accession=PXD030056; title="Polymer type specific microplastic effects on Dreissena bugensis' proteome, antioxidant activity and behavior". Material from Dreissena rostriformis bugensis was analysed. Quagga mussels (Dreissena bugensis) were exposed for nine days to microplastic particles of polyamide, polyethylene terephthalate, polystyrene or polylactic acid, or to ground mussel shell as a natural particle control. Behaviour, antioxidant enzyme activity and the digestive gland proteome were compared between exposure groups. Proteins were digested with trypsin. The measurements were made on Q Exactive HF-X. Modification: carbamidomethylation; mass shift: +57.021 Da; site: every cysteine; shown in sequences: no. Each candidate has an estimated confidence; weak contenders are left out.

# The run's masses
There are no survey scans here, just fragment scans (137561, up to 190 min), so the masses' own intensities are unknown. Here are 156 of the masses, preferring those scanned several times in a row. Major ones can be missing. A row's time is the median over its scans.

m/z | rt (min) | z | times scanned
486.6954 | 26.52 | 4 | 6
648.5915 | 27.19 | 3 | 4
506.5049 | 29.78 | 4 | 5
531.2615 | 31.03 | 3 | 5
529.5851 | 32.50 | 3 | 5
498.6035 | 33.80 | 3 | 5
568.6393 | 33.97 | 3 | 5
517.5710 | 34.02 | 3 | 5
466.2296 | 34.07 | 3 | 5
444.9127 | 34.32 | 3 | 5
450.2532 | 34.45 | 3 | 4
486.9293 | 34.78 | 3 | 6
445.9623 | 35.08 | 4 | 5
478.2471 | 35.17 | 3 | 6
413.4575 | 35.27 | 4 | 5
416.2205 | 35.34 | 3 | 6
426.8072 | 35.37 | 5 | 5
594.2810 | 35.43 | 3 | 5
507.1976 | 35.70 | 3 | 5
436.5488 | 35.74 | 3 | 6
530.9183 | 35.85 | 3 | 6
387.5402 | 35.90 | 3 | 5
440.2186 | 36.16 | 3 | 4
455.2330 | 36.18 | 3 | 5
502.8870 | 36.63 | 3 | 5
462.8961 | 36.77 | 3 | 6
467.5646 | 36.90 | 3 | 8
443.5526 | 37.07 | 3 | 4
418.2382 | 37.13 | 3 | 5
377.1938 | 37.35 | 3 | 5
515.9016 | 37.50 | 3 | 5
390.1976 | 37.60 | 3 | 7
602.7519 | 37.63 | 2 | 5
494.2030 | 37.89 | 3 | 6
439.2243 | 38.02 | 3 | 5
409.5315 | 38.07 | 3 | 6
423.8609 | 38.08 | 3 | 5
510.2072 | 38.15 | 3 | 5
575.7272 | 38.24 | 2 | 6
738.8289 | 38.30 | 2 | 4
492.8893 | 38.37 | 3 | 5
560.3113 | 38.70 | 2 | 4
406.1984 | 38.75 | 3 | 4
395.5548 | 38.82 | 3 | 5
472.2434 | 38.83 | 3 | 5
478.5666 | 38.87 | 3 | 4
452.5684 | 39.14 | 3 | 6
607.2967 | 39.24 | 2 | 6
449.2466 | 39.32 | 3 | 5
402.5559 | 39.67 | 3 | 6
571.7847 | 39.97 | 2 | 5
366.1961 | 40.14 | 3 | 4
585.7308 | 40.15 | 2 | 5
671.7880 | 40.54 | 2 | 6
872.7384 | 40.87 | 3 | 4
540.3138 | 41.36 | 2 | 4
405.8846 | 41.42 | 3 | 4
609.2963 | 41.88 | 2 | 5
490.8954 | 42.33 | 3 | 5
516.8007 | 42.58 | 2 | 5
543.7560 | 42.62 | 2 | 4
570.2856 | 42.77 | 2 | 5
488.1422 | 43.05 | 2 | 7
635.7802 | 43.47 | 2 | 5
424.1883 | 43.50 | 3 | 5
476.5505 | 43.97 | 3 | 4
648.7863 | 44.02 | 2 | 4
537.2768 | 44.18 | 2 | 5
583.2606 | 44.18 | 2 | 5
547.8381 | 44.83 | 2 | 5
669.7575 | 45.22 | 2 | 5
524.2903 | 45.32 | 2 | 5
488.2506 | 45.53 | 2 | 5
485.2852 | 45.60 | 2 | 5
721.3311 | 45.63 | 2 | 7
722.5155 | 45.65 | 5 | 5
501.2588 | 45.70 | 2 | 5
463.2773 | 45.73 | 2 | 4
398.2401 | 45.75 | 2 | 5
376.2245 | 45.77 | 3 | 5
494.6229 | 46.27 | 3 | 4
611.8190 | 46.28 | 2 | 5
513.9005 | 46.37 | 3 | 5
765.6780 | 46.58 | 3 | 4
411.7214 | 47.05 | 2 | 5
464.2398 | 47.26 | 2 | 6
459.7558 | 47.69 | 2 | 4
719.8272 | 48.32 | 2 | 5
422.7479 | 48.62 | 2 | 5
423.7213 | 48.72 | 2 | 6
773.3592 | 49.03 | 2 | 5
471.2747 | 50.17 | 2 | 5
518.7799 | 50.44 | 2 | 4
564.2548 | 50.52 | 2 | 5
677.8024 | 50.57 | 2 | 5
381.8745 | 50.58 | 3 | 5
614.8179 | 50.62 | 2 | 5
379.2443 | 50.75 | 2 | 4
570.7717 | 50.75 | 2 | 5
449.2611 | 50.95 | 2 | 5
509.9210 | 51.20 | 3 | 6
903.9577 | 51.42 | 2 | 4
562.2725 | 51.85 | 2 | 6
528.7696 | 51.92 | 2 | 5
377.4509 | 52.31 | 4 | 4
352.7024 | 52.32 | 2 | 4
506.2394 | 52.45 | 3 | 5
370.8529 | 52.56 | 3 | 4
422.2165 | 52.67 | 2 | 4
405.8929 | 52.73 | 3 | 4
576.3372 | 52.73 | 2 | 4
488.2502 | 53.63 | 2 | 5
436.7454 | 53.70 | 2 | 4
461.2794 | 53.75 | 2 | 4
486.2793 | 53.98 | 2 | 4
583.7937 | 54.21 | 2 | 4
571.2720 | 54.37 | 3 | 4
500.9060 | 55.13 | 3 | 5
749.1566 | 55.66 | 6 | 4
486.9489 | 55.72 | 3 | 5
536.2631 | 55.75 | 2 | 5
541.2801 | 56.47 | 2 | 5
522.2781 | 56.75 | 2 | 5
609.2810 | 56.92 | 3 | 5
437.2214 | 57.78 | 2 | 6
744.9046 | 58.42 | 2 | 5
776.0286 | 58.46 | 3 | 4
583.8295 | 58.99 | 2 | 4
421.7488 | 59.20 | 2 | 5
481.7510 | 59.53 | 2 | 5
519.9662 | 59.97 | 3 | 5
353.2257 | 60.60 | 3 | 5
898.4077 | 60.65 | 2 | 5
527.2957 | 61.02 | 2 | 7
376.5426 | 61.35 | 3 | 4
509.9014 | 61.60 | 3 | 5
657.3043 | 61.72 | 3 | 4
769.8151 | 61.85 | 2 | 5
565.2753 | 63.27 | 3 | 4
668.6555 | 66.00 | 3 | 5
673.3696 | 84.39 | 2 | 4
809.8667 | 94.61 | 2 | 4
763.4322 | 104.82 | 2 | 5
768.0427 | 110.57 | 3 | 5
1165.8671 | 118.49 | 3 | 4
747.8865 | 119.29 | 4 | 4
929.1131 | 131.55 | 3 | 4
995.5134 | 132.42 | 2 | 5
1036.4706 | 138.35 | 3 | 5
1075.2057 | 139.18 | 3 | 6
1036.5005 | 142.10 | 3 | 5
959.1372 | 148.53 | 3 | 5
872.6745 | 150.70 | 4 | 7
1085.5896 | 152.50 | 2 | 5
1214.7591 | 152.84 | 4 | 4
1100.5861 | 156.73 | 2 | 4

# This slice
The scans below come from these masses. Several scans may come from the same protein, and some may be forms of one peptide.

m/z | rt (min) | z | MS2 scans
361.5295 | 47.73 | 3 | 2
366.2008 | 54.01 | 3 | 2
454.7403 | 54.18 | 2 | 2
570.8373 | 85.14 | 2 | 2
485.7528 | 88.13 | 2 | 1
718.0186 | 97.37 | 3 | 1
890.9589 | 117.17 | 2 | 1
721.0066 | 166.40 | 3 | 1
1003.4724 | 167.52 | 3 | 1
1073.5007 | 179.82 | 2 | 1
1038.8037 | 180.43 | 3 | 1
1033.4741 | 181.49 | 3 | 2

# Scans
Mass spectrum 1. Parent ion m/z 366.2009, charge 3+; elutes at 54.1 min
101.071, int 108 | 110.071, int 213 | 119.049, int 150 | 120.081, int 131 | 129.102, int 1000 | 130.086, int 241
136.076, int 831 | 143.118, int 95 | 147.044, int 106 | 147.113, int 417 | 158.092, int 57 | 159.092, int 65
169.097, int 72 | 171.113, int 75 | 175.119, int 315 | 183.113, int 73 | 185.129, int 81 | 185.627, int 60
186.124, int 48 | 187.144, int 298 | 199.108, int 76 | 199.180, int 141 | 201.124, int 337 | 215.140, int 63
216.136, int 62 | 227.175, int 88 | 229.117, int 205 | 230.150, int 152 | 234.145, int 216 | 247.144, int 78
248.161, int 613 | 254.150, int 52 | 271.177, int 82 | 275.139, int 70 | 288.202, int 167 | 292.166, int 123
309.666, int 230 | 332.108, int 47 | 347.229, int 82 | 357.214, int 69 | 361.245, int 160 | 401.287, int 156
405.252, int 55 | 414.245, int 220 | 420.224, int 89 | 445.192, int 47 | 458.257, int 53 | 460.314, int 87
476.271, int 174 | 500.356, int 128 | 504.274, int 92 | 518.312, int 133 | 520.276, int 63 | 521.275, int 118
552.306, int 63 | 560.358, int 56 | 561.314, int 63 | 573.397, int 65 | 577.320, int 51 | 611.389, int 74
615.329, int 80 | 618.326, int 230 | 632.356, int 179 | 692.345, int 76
Assignments: no ion series assigned
Proposed peptide: no reliable match

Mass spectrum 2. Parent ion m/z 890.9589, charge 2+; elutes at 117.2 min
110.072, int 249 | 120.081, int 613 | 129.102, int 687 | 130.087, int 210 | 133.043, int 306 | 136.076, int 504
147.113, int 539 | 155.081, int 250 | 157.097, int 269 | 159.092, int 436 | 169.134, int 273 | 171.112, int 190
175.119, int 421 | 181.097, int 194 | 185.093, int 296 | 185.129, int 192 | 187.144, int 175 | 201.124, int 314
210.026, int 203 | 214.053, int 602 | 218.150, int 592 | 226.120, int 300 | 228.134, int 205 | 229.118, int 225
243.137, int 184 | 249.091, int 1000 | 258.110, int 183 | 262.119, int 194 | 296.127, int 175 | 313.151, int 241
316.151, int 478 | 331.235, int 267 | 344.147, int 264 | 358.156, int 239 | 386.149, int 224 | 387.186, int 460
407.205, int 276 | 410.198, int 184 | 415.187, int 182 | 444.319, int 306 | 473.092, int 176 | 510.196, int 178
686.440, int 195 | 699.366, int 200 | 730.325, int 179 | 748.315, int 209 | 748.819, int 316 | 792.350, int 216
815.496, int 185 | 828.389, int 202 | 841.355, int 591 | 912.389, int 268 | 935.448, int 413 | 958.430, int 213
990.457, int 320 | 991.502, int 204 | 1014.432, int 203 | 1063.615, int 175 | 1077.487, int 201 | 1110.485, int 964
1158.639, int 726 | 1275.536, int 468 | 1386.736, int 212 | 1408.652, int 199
Assignments: no ion series assigned
Proposed peptide: unassigned

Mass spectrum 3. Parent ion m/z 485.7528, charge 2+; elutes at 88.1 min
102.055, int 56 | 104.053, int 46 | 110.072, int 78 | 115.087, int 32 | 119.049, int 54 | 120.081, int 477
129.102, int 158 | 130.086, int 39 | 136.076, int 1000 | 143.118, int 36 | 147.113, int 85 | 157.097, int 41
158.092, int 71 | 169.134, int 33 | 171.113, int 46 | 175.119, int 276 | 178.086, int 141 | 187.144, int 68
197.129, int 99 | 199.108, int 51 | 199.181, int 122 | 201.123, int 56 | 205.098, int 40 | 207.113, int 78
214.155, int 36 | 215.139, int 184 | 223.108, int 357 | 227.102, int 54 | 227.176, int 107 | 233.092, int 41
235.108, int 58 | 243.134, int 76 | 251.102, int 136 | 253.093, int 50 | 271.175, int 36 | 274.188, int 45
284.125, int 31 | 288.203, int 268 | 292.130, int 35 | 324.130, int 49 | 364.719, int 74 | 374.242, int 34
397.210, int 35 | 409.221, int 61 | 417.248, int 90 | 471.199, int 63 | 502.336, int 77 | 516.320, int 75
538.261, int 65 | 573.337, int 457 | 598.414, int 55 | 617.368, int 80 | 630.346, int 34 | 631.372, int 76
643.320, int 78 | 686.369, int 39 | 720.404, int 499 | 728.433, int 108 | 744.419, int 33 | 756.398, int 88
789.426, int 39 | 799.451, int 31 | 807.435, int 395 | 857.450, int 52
Assignments: {"y1 +R": 175.119, "y2 +L": 288.203, "y3 +E": 417.248, "y5 +GV": 573.337, "y6 +F": 720.404, "y7 +S": 807.435, "b2 +YS": 251.102, "y1-NH3": 158.092, "y2-NH3": 271.175, "y7-H2O": 789.426, "b2-H2O": 233.092, "a2": 223.108, "int(GV-CO)": 129.102, "int(GV)": 157.097, "int(FG)": 205.098, "int(SF-CO)": 207.113, "int(EL-CO)": 215.139, "int(SF)": 235.108, "int(EL)": 243.134, "int(SFG)": 292.130, "E immonium": 102.055, "F immonium": 120.081, "Y immonium": 136.076}
Proposed peptide: YSFGVELR (high, 99%)

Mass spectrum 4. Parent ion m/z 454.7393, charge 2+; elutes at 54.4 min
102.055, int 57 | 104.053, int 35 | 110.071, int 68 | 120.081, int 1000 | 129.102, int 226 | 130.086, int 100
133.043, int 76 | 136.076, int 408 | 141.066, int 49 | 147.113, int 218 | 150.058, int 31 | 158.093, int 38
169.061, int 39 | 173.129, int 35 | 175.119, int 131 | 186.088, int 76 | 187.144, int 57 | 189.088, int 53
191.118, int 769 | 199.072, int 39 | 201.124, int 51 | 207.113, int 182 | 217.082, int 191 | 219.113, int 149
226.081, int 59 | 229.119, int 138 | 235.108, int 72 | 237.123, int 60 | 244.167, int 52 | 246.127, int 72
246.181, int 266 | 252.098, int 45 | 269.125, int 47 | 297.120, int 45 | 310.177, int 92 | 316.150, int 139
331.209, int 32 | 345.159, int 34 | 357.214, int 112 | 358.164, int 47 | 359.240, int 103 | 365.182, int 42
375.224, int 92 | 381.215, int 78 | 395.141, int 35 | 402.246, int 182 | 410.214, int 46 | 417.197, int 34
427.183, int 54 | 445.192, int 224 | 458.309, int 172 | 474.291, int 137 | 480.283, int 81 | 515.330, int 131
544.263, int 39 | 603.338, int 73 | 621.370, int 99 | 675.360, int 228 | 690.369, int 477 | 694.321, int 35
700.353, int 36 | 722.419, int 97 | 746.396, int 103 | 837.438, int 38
Assignments: {"y1 +K": 147.113, "y2 +V": 246.181, "y3 +E": 375.224, "y4 +V": 474.291, "y5 +E": 603.338, "y6 +S": 690.369, "y7 +F": 837.438, "b2 +AF": 219.113, "y1-H2O": 129.102, "y1-NH3": 130.086, "y3-H2O": 357.214, "y7-H2O++": 410.214, "a2": 191.118, "int(SE-CO)": 189.088, "int(SE-H2O)": 199.072, "int(EV-CO)": 201.124, "int(FS-CO)": 207.113, "int(SE)": 217.082, "int(EV)": 229.119, "int(FS)": 235.108, "int(SEV)": 316.150, "int(EVE)": 358.164, "int(SEVE)": 445.192, "E immonium": 102.055, "F immonium": 120.081}
Proposed peptide: AFSEVEVK (high, 99%)

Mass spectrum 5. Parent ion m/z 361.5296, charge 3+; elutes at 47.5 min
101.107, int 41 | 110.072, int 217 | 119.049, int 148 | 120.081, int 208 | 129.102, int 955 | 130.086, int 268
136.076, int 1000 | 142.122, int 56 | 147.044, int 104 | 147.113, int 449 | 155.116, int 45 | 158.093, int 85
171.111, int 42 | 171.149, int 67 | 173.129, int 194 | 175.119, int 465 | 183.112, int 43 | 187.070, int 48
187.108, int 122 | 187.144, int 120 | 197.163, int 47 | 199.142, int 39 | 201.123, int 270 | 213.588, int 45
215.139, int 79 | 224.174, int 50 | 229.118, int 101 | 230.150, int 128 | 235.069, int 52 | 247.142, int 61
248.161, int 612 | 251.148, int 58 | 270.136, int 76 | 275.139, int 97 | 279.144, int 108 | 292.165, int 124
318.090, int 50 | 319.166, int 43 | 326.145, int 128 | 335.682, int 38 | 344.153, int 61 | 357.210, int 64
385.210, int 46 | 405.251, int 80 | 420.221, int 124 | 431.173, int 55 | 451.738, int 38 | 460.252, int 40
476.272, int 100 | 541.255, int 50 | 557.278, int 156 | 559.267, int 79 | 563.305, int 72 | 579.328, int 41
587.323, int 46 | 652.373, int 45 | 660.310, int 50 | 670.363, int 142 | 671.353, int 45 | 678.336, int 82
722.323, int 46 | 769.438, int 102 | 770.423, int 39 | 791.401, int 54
Assignments: {"y1 +K": 147.113, "y2 +T": 248.161, "y4 +DI": 476.272, "y5 +S": 563.305, "y6 +D": 678.336, "y8++ +KI": 460.252, "b2 +YK": 292.165, "b3 +I": 405.251, "y1-H2O": 129.102, "y1-NH3": 130.086, "y2-H2O": 230.150, "y6-H2O": 660.310, "y8-NH3++": 451.738, "b2-NH3": 275.139, "K immonium": 101.107, "Y immonium": 136.076}
Proposed peptide: YKIDSDITK (high, 99%)

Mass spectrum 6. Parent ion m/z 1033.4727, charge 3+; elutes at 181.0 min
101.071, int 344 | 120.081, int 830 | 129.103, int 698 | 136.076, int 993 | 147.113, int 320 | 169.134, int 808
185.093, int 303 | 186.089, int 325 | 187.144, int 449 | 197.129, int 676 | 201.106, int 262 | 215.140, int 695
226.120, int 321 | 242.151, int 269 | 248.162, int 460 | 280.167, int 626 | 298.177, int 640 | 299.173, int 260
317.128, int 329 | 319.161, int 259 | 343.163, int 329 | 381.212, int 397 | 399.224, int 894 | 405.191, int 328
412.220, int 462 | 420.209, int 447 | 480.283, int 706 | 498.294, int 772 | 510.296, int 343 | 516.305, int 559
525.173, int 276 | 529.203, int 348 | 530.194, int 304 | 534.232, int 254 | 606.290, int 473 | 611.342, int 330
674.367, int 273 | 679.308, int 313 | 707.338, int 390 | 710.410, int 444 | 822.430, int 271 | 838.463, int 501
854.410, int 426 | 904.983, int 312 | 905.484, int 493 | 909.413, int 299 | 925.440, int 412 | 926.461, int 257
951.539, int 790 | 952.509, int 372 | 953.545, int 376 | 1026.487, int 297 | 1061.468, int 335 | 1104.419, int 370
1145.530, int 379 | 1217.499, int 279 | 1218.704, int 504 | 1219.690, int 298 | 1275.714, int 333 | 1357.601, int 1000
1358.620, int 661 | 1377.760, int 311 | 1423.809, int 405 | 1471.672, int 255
Assignments: {"y1 +K": 147.113, "y3 +GD": 319.161, "y4 +T": 420.209, "y5 +W": 606.290, "y6 +T": 707.338, "y7 +F": 854.410, "y8 +A": 925.440, "y10 +GY": 1145.530, "y12 +PD": 1357.601, "y12++": 679.308, "b8": 1104.419, "b9 +L": 1217.499, "y1-H2O": 129.103, "int(PVT-H2O)": 280.167, "int(PVT)": 298.177, "int(PVTN)": 412.220, "F immonium": 120.081, "Y immonium": 136.076}
Proposed peptide: MVDM(ox)FDWYLLPVTNPDGYAFTWTGDK (medium, 75%); else M(ox)VDMFDWYLLPVTNPDGYAFTWTGDK (very low, 15%)
Apparently also in the isolation window: TLTTVPDMGEPSLTLYTAMGQIPMGFTGPAVLQVTYVTK, charge 4, m/z 1033.03; its peaks: b2 215.140, y2 248.162, y4 510.296, b5 516.305, y5 611.342, y6 710.410, y7 838.463, y11 1218.704

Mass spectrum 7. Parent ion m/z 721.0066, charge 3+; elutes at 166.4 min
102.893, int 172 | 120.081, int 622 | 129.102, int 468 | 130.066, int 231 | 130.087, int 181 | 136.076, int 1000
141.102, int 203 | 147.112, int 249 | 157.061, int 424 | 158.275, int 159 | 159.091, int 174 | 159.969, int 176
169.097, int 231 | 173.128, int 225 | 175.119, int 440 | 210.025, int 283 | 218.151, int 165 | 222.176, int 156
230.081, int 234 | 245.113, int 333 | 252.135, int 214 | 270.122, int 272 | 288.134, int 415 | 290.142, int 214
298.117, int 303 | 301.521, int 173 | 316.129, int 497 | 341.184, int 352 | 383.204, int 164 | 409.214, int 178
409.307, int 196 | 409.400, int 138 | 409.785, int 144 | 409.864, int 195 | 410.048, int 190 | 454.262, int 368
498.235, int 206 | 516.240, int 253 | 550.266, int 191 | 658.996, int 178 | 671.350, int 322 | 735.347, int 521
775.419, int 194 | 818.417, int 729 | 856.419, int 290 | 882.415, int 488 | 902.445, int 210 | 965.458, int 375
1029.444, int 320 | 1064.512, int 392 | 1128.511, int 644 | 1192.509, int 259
Assignments: {"y1 +R": 175.119, "y2 +D": 290.142, "y4 +M(ox)L": 550.266, "y6 +GQ": 735.347, "y7 +F": 882.415, "y8 +M(ox)": 1029.444, "y9 +Y": 1192.509, "b2 +EW": 316.129, "b4 +IS": 516.240, "b8": 856.419, "y6-CH4SO": 671.350, "y7-CH4SO": 818.417, "y9-CH4SO": 1128.511, "b2-H2O": 298.117, "b4-H2O": 498.235, "a2": 288.134, "int(PATA)": 341.184, "int(PATAI)": 454.262, "F immonium": 120.081, "Y immonium": 136.076, "W immonium": 159.091}
Proposed peptide: EWISPATAIYM(ox)FGQM(ox)LDR (high, 99%)

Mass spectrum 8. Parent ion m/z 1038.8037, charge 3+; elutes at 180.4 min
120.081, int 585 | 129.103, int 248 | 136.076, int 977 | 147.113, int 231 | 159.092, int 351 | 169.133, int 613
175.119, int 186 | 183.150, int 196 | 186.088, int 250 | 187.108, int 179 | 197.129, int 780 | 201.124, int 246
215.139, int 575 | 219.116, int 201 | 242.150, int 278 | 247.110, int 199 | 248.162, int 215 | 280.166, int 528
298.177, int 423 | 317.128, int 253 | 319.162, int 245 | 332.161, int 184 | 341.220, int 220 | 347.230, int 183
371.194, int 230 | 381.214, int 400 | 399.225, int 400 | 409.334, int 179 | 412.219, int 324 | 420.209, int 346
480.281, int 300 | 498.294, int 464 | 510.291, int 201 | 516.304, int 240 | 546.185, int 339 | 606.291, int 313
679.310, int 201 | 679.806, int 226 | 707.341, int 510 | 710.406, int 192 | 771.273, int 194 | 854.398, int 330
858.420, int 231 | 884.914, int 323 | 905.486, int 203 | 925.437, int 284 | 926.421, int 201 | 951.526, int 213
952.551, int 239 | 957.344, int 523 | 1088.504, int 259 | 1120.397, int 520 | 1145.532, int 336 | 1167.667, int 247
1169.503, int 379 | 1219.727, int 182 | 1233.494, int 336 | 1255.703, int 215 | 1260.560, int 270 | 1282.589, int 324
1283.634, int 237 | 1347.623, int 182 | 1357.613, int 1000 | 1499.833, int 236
Assignments: {"y1 +K": 147.113, "y3 +GD": 319.162, "y4 +T": 420.209, "y5 +W": 606.291, "y6 +T": 707.341, "y7 +F": 854.398, "y8 +A": 925.437, "y9 +Y": 1088.504, "y10 +G": 1145.532, "y11 +D": 1260.560, "y12 +P": 1357.613, "y12++": 679.310, "y16++": 884.914, "b2 +M(ox)V": 247.110, "b6": 771.273, "b7 +W": 957.344, "b8 +Y": 1120.397, "b9 +L": 1233.494, "y1-H2O": 129.103, "b9-CH4SO": 1169.503, "b10-CH4SO": 1282.589, "a2": 219.116, "int(PV-CO)": 169.133, "int(PV)": 197.129, "int(VT)": 201.124, "int(PVT-H2O)": 280.166, "int(PVT)": 298.177, "int(PVTN)": 412.219, "F immonium": 120.081, "Y immonium": 136.076, "W immonium": 159.092, "y12++ isotope": 679.806}
Proposed peptide: M(ox)VDM(ox)FDWYLLPVTNPDGYAFTWTGDK (high, 99%)

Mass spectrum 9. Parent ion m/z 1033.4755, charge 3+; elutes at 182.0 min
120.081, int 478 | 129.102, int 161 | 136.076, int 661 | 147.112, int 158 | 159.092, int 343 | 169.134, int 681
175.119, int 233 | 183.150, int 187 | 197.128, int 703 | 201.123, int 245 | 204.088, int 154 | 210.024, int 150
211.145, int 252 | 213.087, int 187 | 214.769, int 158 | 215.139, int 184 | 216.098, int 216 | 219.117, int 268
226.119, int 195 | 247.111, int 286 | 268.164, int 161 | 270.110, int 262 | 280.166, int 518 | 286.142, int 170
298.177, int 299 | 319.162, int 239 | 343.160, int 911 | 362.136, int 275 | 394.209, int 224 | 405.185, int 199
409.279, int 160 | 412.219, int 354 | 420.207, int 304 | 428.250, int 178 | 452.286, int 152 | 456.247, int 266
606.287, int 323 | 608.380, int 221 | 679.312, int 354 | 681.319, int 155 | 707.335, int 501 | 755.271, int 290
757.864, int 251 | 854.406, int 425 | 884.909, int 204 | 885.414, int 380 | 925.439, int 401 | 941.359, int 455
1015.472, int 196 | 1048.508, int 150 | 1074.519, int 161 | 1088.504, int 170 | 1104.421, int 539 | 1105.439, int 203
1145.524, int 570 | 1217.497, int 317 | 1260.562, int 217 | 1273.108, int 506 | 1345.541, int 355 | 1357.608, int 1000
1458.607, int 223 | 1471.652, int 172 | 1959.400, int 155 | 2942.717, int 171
Relative to scan 8, the neutral mass is about 15.98 Da lighter. The peaks in common include scan 8's y7, y8, y9, y10, y11, y12, y12++ and y16++. Shifted by that mass: that scan's b6 to 755.271, b7 to 941.359, b8 to 1104.421, b9 to 1217.497.
Assignments: {"y1 +K": 147.112, "y3 +GD": 319.162, "y4 +T": 420.207, "y5 +W": 606.287, "y6 +T": 707.335, "y7 +F": 854.406, "y8 +A": 925.439, "y9 +Y": 1088.504, "y10 +G": 1145.524, "y11 +D": 1260.562, "y12 +P": 1357.608, "y12++": 679.312, "y13 +N": 1471.652, "y16++ +PVT": 884.909, "b2 +M(ox)V": 247.111, "b3 +D": 362.136, "b6 +MFD": 755.271, "b7 +W": 941.359, "b8 +Y": 1104.421, "b9 +L": 1217.497, "y1-H2O": 129.102, "a2": 219.117, "int(PV-CO)": 169.134, "int(LP-CO)": 183.150, "int(PV)": 197.128, "int(VT)": 201.123, "int(LP)": 211.145, "int(PD)": 213.087, "int(TN)": 216.098, "int(PDG)": 270.110, "int(PVT-H2O)": 280.166, "int(PVT)": 298.177, "int(PVTN)": 412.219, "F immonium": 120.081, "Y immonium": 136.076, "W immonium": 159.092, "y16++ isotope": 885.414}
Proposed peptide: M(ox)VDMFDWYLLPVTNPDGYAFTWTGDK (fairly high, 90%)

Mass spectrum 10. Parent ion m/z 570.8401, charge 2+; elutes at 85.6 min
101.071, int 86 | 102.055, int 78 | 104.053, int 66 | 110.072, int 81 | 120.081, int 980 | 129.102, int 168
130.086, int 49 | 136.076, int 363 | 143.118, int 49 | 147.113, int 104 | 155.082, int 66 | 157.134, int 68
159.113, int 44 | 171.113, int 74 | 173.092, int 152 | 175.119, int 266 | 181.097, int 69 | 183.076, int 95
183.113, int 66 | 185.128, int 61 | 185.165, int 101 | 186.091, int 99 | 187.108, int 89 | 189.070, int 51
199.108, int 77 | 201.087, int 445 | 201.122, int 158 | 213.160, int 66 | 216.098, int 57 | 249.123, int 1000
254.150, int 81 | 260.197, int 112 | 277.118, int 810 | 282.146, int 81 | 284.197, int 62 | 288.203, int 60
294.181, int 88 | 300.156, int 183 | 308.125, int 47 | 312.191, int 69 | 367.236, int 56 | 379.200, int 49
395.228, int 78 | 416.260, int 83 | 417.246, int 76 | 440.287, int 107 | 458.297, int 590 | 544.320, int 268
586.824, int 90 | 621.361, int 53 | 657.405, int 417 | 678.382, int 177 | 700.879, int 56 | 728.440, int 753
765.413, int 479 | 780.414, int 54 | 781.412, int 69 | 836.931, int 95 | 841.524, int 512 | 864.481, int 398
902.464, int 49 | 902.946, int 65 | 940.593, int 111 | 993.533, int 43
Assignments: {"y1 +R": 175.119, "y2 +L": 288.203, "y3 +Q": 416.260, "y4 +Q": 544.320, "y5 +L": 657.405, "y6 +A": 728.440, "y7 +L": 841.524, "y8 +V": 940.593, "b2 +EA": 201.087, "b3 +V": 300.156, "b2-H2O": 183.076, "b3-H2O": 282.146, "b4-H2O": 395.228, "a1": 102.055, "a2": 173.092, "int(AVL)": 284.197, "Q immonium": 101.071}
Proposed peptide: EAVLALQQLR (high, 99%)

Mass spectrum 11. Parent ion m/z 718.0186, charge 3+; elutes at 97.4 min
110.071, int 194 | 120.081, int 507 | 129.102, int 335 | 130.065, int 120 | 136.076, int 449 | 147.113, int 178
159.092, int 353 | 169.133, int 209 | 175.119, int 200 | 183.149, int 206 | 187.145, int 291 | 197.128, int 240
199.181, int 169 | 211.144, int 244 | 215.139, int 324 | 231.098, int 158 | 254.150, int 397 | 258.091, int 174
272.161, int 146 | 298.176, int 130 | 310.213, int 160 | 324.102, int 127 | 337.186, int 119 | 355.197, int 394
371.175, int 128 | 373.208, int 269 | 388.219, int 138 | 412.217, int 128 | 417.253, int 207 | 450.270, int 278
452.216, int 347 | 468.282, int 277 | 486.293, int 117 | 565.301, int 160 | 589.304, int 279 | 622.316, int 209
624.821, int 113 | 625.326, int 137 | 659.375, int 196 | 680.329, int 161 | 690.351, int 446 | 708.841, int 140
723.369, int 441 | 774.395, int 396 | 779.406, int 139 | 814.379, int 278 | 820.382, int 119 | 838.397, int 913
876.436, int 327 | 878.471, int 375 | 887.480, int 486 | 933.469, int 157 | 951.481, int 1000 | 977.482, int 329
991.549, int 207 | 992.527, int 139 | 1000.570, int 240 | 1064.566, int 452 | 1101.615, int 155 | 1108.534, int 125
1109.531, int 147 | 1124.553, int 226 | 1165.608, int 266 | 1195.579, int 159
Assignments: {"y1 +R": 175.119, "y3 +KN": 417.253, "y5 +GD": 589.304, "y6 +T": 690.351, "y7 +W": 876.436, "y8 +T": 977.482, "y9 +F": 1124.553, "y10 +A": 1195.579, "y14++": 814.379, "y18+++": 680.329, "b2 +LP": 211.144, "b3 +V": 310.213, "a2": 183.149, "int(PVT)": 298.176, "int(PVTN)": 412.217, "F immonium": 120.081, "Y immonium": 136.076, "W immonium": 159.092}
Proposed peptide: LPVTNPDGYAFTWTGDKNR (high, 99%)

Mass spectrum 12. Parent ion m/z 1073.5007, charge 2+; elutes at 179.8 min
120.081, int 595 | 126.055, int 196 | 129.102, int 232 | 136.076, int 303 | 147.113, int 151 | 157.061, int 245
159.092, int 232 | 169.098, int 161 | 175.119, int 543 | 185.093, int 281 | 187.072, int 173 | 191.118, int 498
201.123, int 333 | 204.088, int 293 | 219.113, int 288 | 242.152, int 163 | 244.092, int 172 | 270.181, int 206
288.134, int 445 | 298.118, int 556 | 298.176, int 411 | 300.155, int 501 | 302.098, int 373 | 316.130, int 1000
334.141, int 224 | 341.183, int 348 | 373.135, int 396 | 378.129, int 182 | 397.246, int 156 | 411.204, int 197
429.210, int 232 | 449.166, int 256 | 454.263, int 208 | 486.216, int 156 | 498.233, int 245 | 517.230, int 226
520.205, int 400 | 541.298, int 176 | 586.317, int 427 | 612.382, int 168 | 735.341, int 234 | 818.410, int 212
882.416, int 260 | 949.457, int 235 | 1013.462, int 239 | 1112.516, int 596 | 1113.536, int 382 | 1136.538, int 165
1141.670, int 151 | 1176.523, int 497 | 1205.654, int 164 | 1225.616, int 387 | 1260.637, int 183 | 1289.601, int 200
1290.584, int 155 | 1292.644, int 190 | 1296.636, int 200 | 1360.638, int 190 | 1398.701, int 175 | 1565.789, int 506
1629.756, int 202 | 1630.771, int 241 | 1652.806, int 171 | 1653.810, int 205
Assignments: {"y1 +R": 175.119, "y6": 735.341, "y7 +F": 882.416, "y8 +M": 1013.462, "y9 +Y": 1176.523, "y10 +I": 1289.601, "y11 +A": 1360.638, "y14 +PAT": 1629.756, "b2 +EW": 316.130, "b3 +I": 429.210, "y7-CH4SO": 818.410, "y8-CH4SO": 949.457, "y9-CH4SO": 1112.516, "y11-CH4SO": 1296.636, "y15-CH4SO": 1652.806, "b2-H2O": 298.118, "b3-H2O": 411.204, "b4-H2O": 498.233, "a2": 288.134, "int(ISP)": 298.176, "int(PATA)": 341.183, "int(PATAI)": 454.263, "F immonium": 120.081, "Y immonium": 136.076, "W immonium": 159.092, "y14 isotope": 1630.771, "y15-CH4SO isotope": 1653.810}
Proposed peptide: EWISPATAIYMFGQM(ox)LDR at M+1 (fairly high, 90%)

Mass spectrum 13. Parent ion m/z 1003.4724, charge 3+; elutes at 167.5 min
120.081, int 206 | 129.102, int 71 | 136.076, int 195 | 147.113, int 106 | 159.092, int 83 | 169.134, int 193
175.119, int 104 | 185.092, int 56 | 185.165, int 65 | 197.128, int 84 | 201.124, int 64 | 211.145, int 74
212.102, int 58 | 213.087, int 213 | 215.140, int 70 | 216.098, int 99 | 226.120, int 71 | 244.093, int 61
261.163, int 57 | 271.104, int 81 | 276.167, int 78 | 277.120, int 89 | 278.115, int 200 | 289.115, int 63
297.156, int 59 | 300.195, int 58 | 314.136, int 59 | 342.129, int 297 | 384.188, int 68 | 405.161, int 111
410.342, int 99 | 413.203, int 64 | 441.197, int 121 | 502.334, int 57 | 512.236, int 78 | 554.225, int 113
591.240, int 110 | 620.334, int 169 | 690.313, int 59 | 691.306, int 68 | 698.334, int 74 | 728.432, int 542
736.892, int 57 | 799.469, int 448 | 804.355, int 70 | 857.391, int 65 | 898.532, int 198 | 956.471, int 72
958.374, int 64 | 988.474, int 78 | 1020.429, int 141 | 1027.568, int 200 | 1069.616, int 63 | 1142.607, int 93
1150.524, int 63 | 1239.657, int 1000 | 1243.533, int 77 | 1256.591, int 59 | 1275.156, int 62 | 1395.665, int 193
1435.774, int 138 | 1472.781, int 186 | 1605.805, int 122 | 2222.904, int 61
Assignments: {"y1 +R": 175.119, "y2 +T": 276.167, "y4 +LI": 502.334, "y6 +PE": 728.432, "y7 +A": 799.469, "y8 +V": 898.532, "y9 +E": 1027.568, "y10 +D": 1142.607, "y11 +P": 1239.657, "y11++": 620.334, "y13 +PV": 1435.774, "b2 +YN": 278.115, "b4 +FE": 554.225, "b7 +PCF": 958.374, "b9 +WV": 1243.533, "int(PV-CO)": 169.134, "int(DP-CO)": 185.092, "int(PV)": 197.128, "int(DP)": 213.087, "int(IT)": 215.140, "int(NT)": 216.098, "int(FE)": 277.120, "int(TDP)": 314.136, "int(PDE)": 342.129, "int(PCF)": 405.161, "int(TDPV)": 413.203, "int(VPDE)": 441.197, "int(PDEVA)": 512.236, "int(PCFW)": 591.240, "int(PCFWVN)": 804.355, "F immonium": 120.081, "Y immonium": 136.076, "W immonium": 159.092}
Proposed peptide: YNFEPCFWVNTDPVPDEVAPELITR (high, 99%)

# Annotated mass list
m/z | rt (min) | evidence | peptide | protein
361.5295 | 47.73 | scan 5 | YKIDSDITK | Peptidase M14 domain-containing protein (A0A9D4CDT0)
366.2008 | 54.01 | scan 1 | not assigned | -
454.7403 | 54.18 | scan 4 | AFSEVEVK | Peptidase M14 domain-containing protein (A0A9D4CDT0)
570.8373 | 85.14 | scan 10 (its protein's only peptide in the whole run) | EAVLALQQLR | Major facilitator superfamily (MFS) profile domain-containing protein (A0A9D3YXN9) (rests on one peptide)
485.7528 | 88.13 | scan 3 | YSFGVELR | Peptidase M14 domain-containing protein (A0A9D4CDT0)
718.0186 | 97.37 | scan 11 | LPVTNPDGYAFTWTGDKNR | Peptidase M14 domain-containing protein (A0A9D4CDT0)
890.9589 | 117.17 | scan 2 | not assigned | -
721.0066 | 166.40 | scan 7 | EWISPATAIYM(ox)FGQM(ox)LDR | Peptidase M14 domain-containing protein (A0A9D4CDT0)
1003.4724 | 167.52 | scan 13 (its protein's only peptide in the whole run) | YNFEPCFWVNTDPVPDEVAPELITR | Glycogen debranching enzyme C-terminal domain-containing protein (A0A9D4EF75) (rests on one peptide)
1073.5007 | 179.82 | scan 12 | EWISPATAIYMFGQM(ox)LDR at M+1 | Peptidase M14 domain-containing protein (A0A9D4CDT0)
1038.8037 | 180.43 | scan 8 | M(ox)VDM(ox)FDWYLLPVTNPDGYAFTWTGDK | Peptidase M14 domain-containing protein (A0A9D4CDT0)
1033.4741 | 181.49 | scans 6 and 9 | M(ox)VDMFDWYLLPVTNPDGYAFTWTGDK | Peptidase M14 domain-containing protein (A0A9D4CDT0)

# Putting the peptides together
- Scans 3, 4, 5, 6, 7, 8, 9, 11 and 12: 6 peptides of Peptidase M14 domain-containing protein (DPMN_065294, A0A9D4CDT0, Dreissena polymorpha). These scans cover residues 181-235, 279-286 and 375-382 of its 417 residues.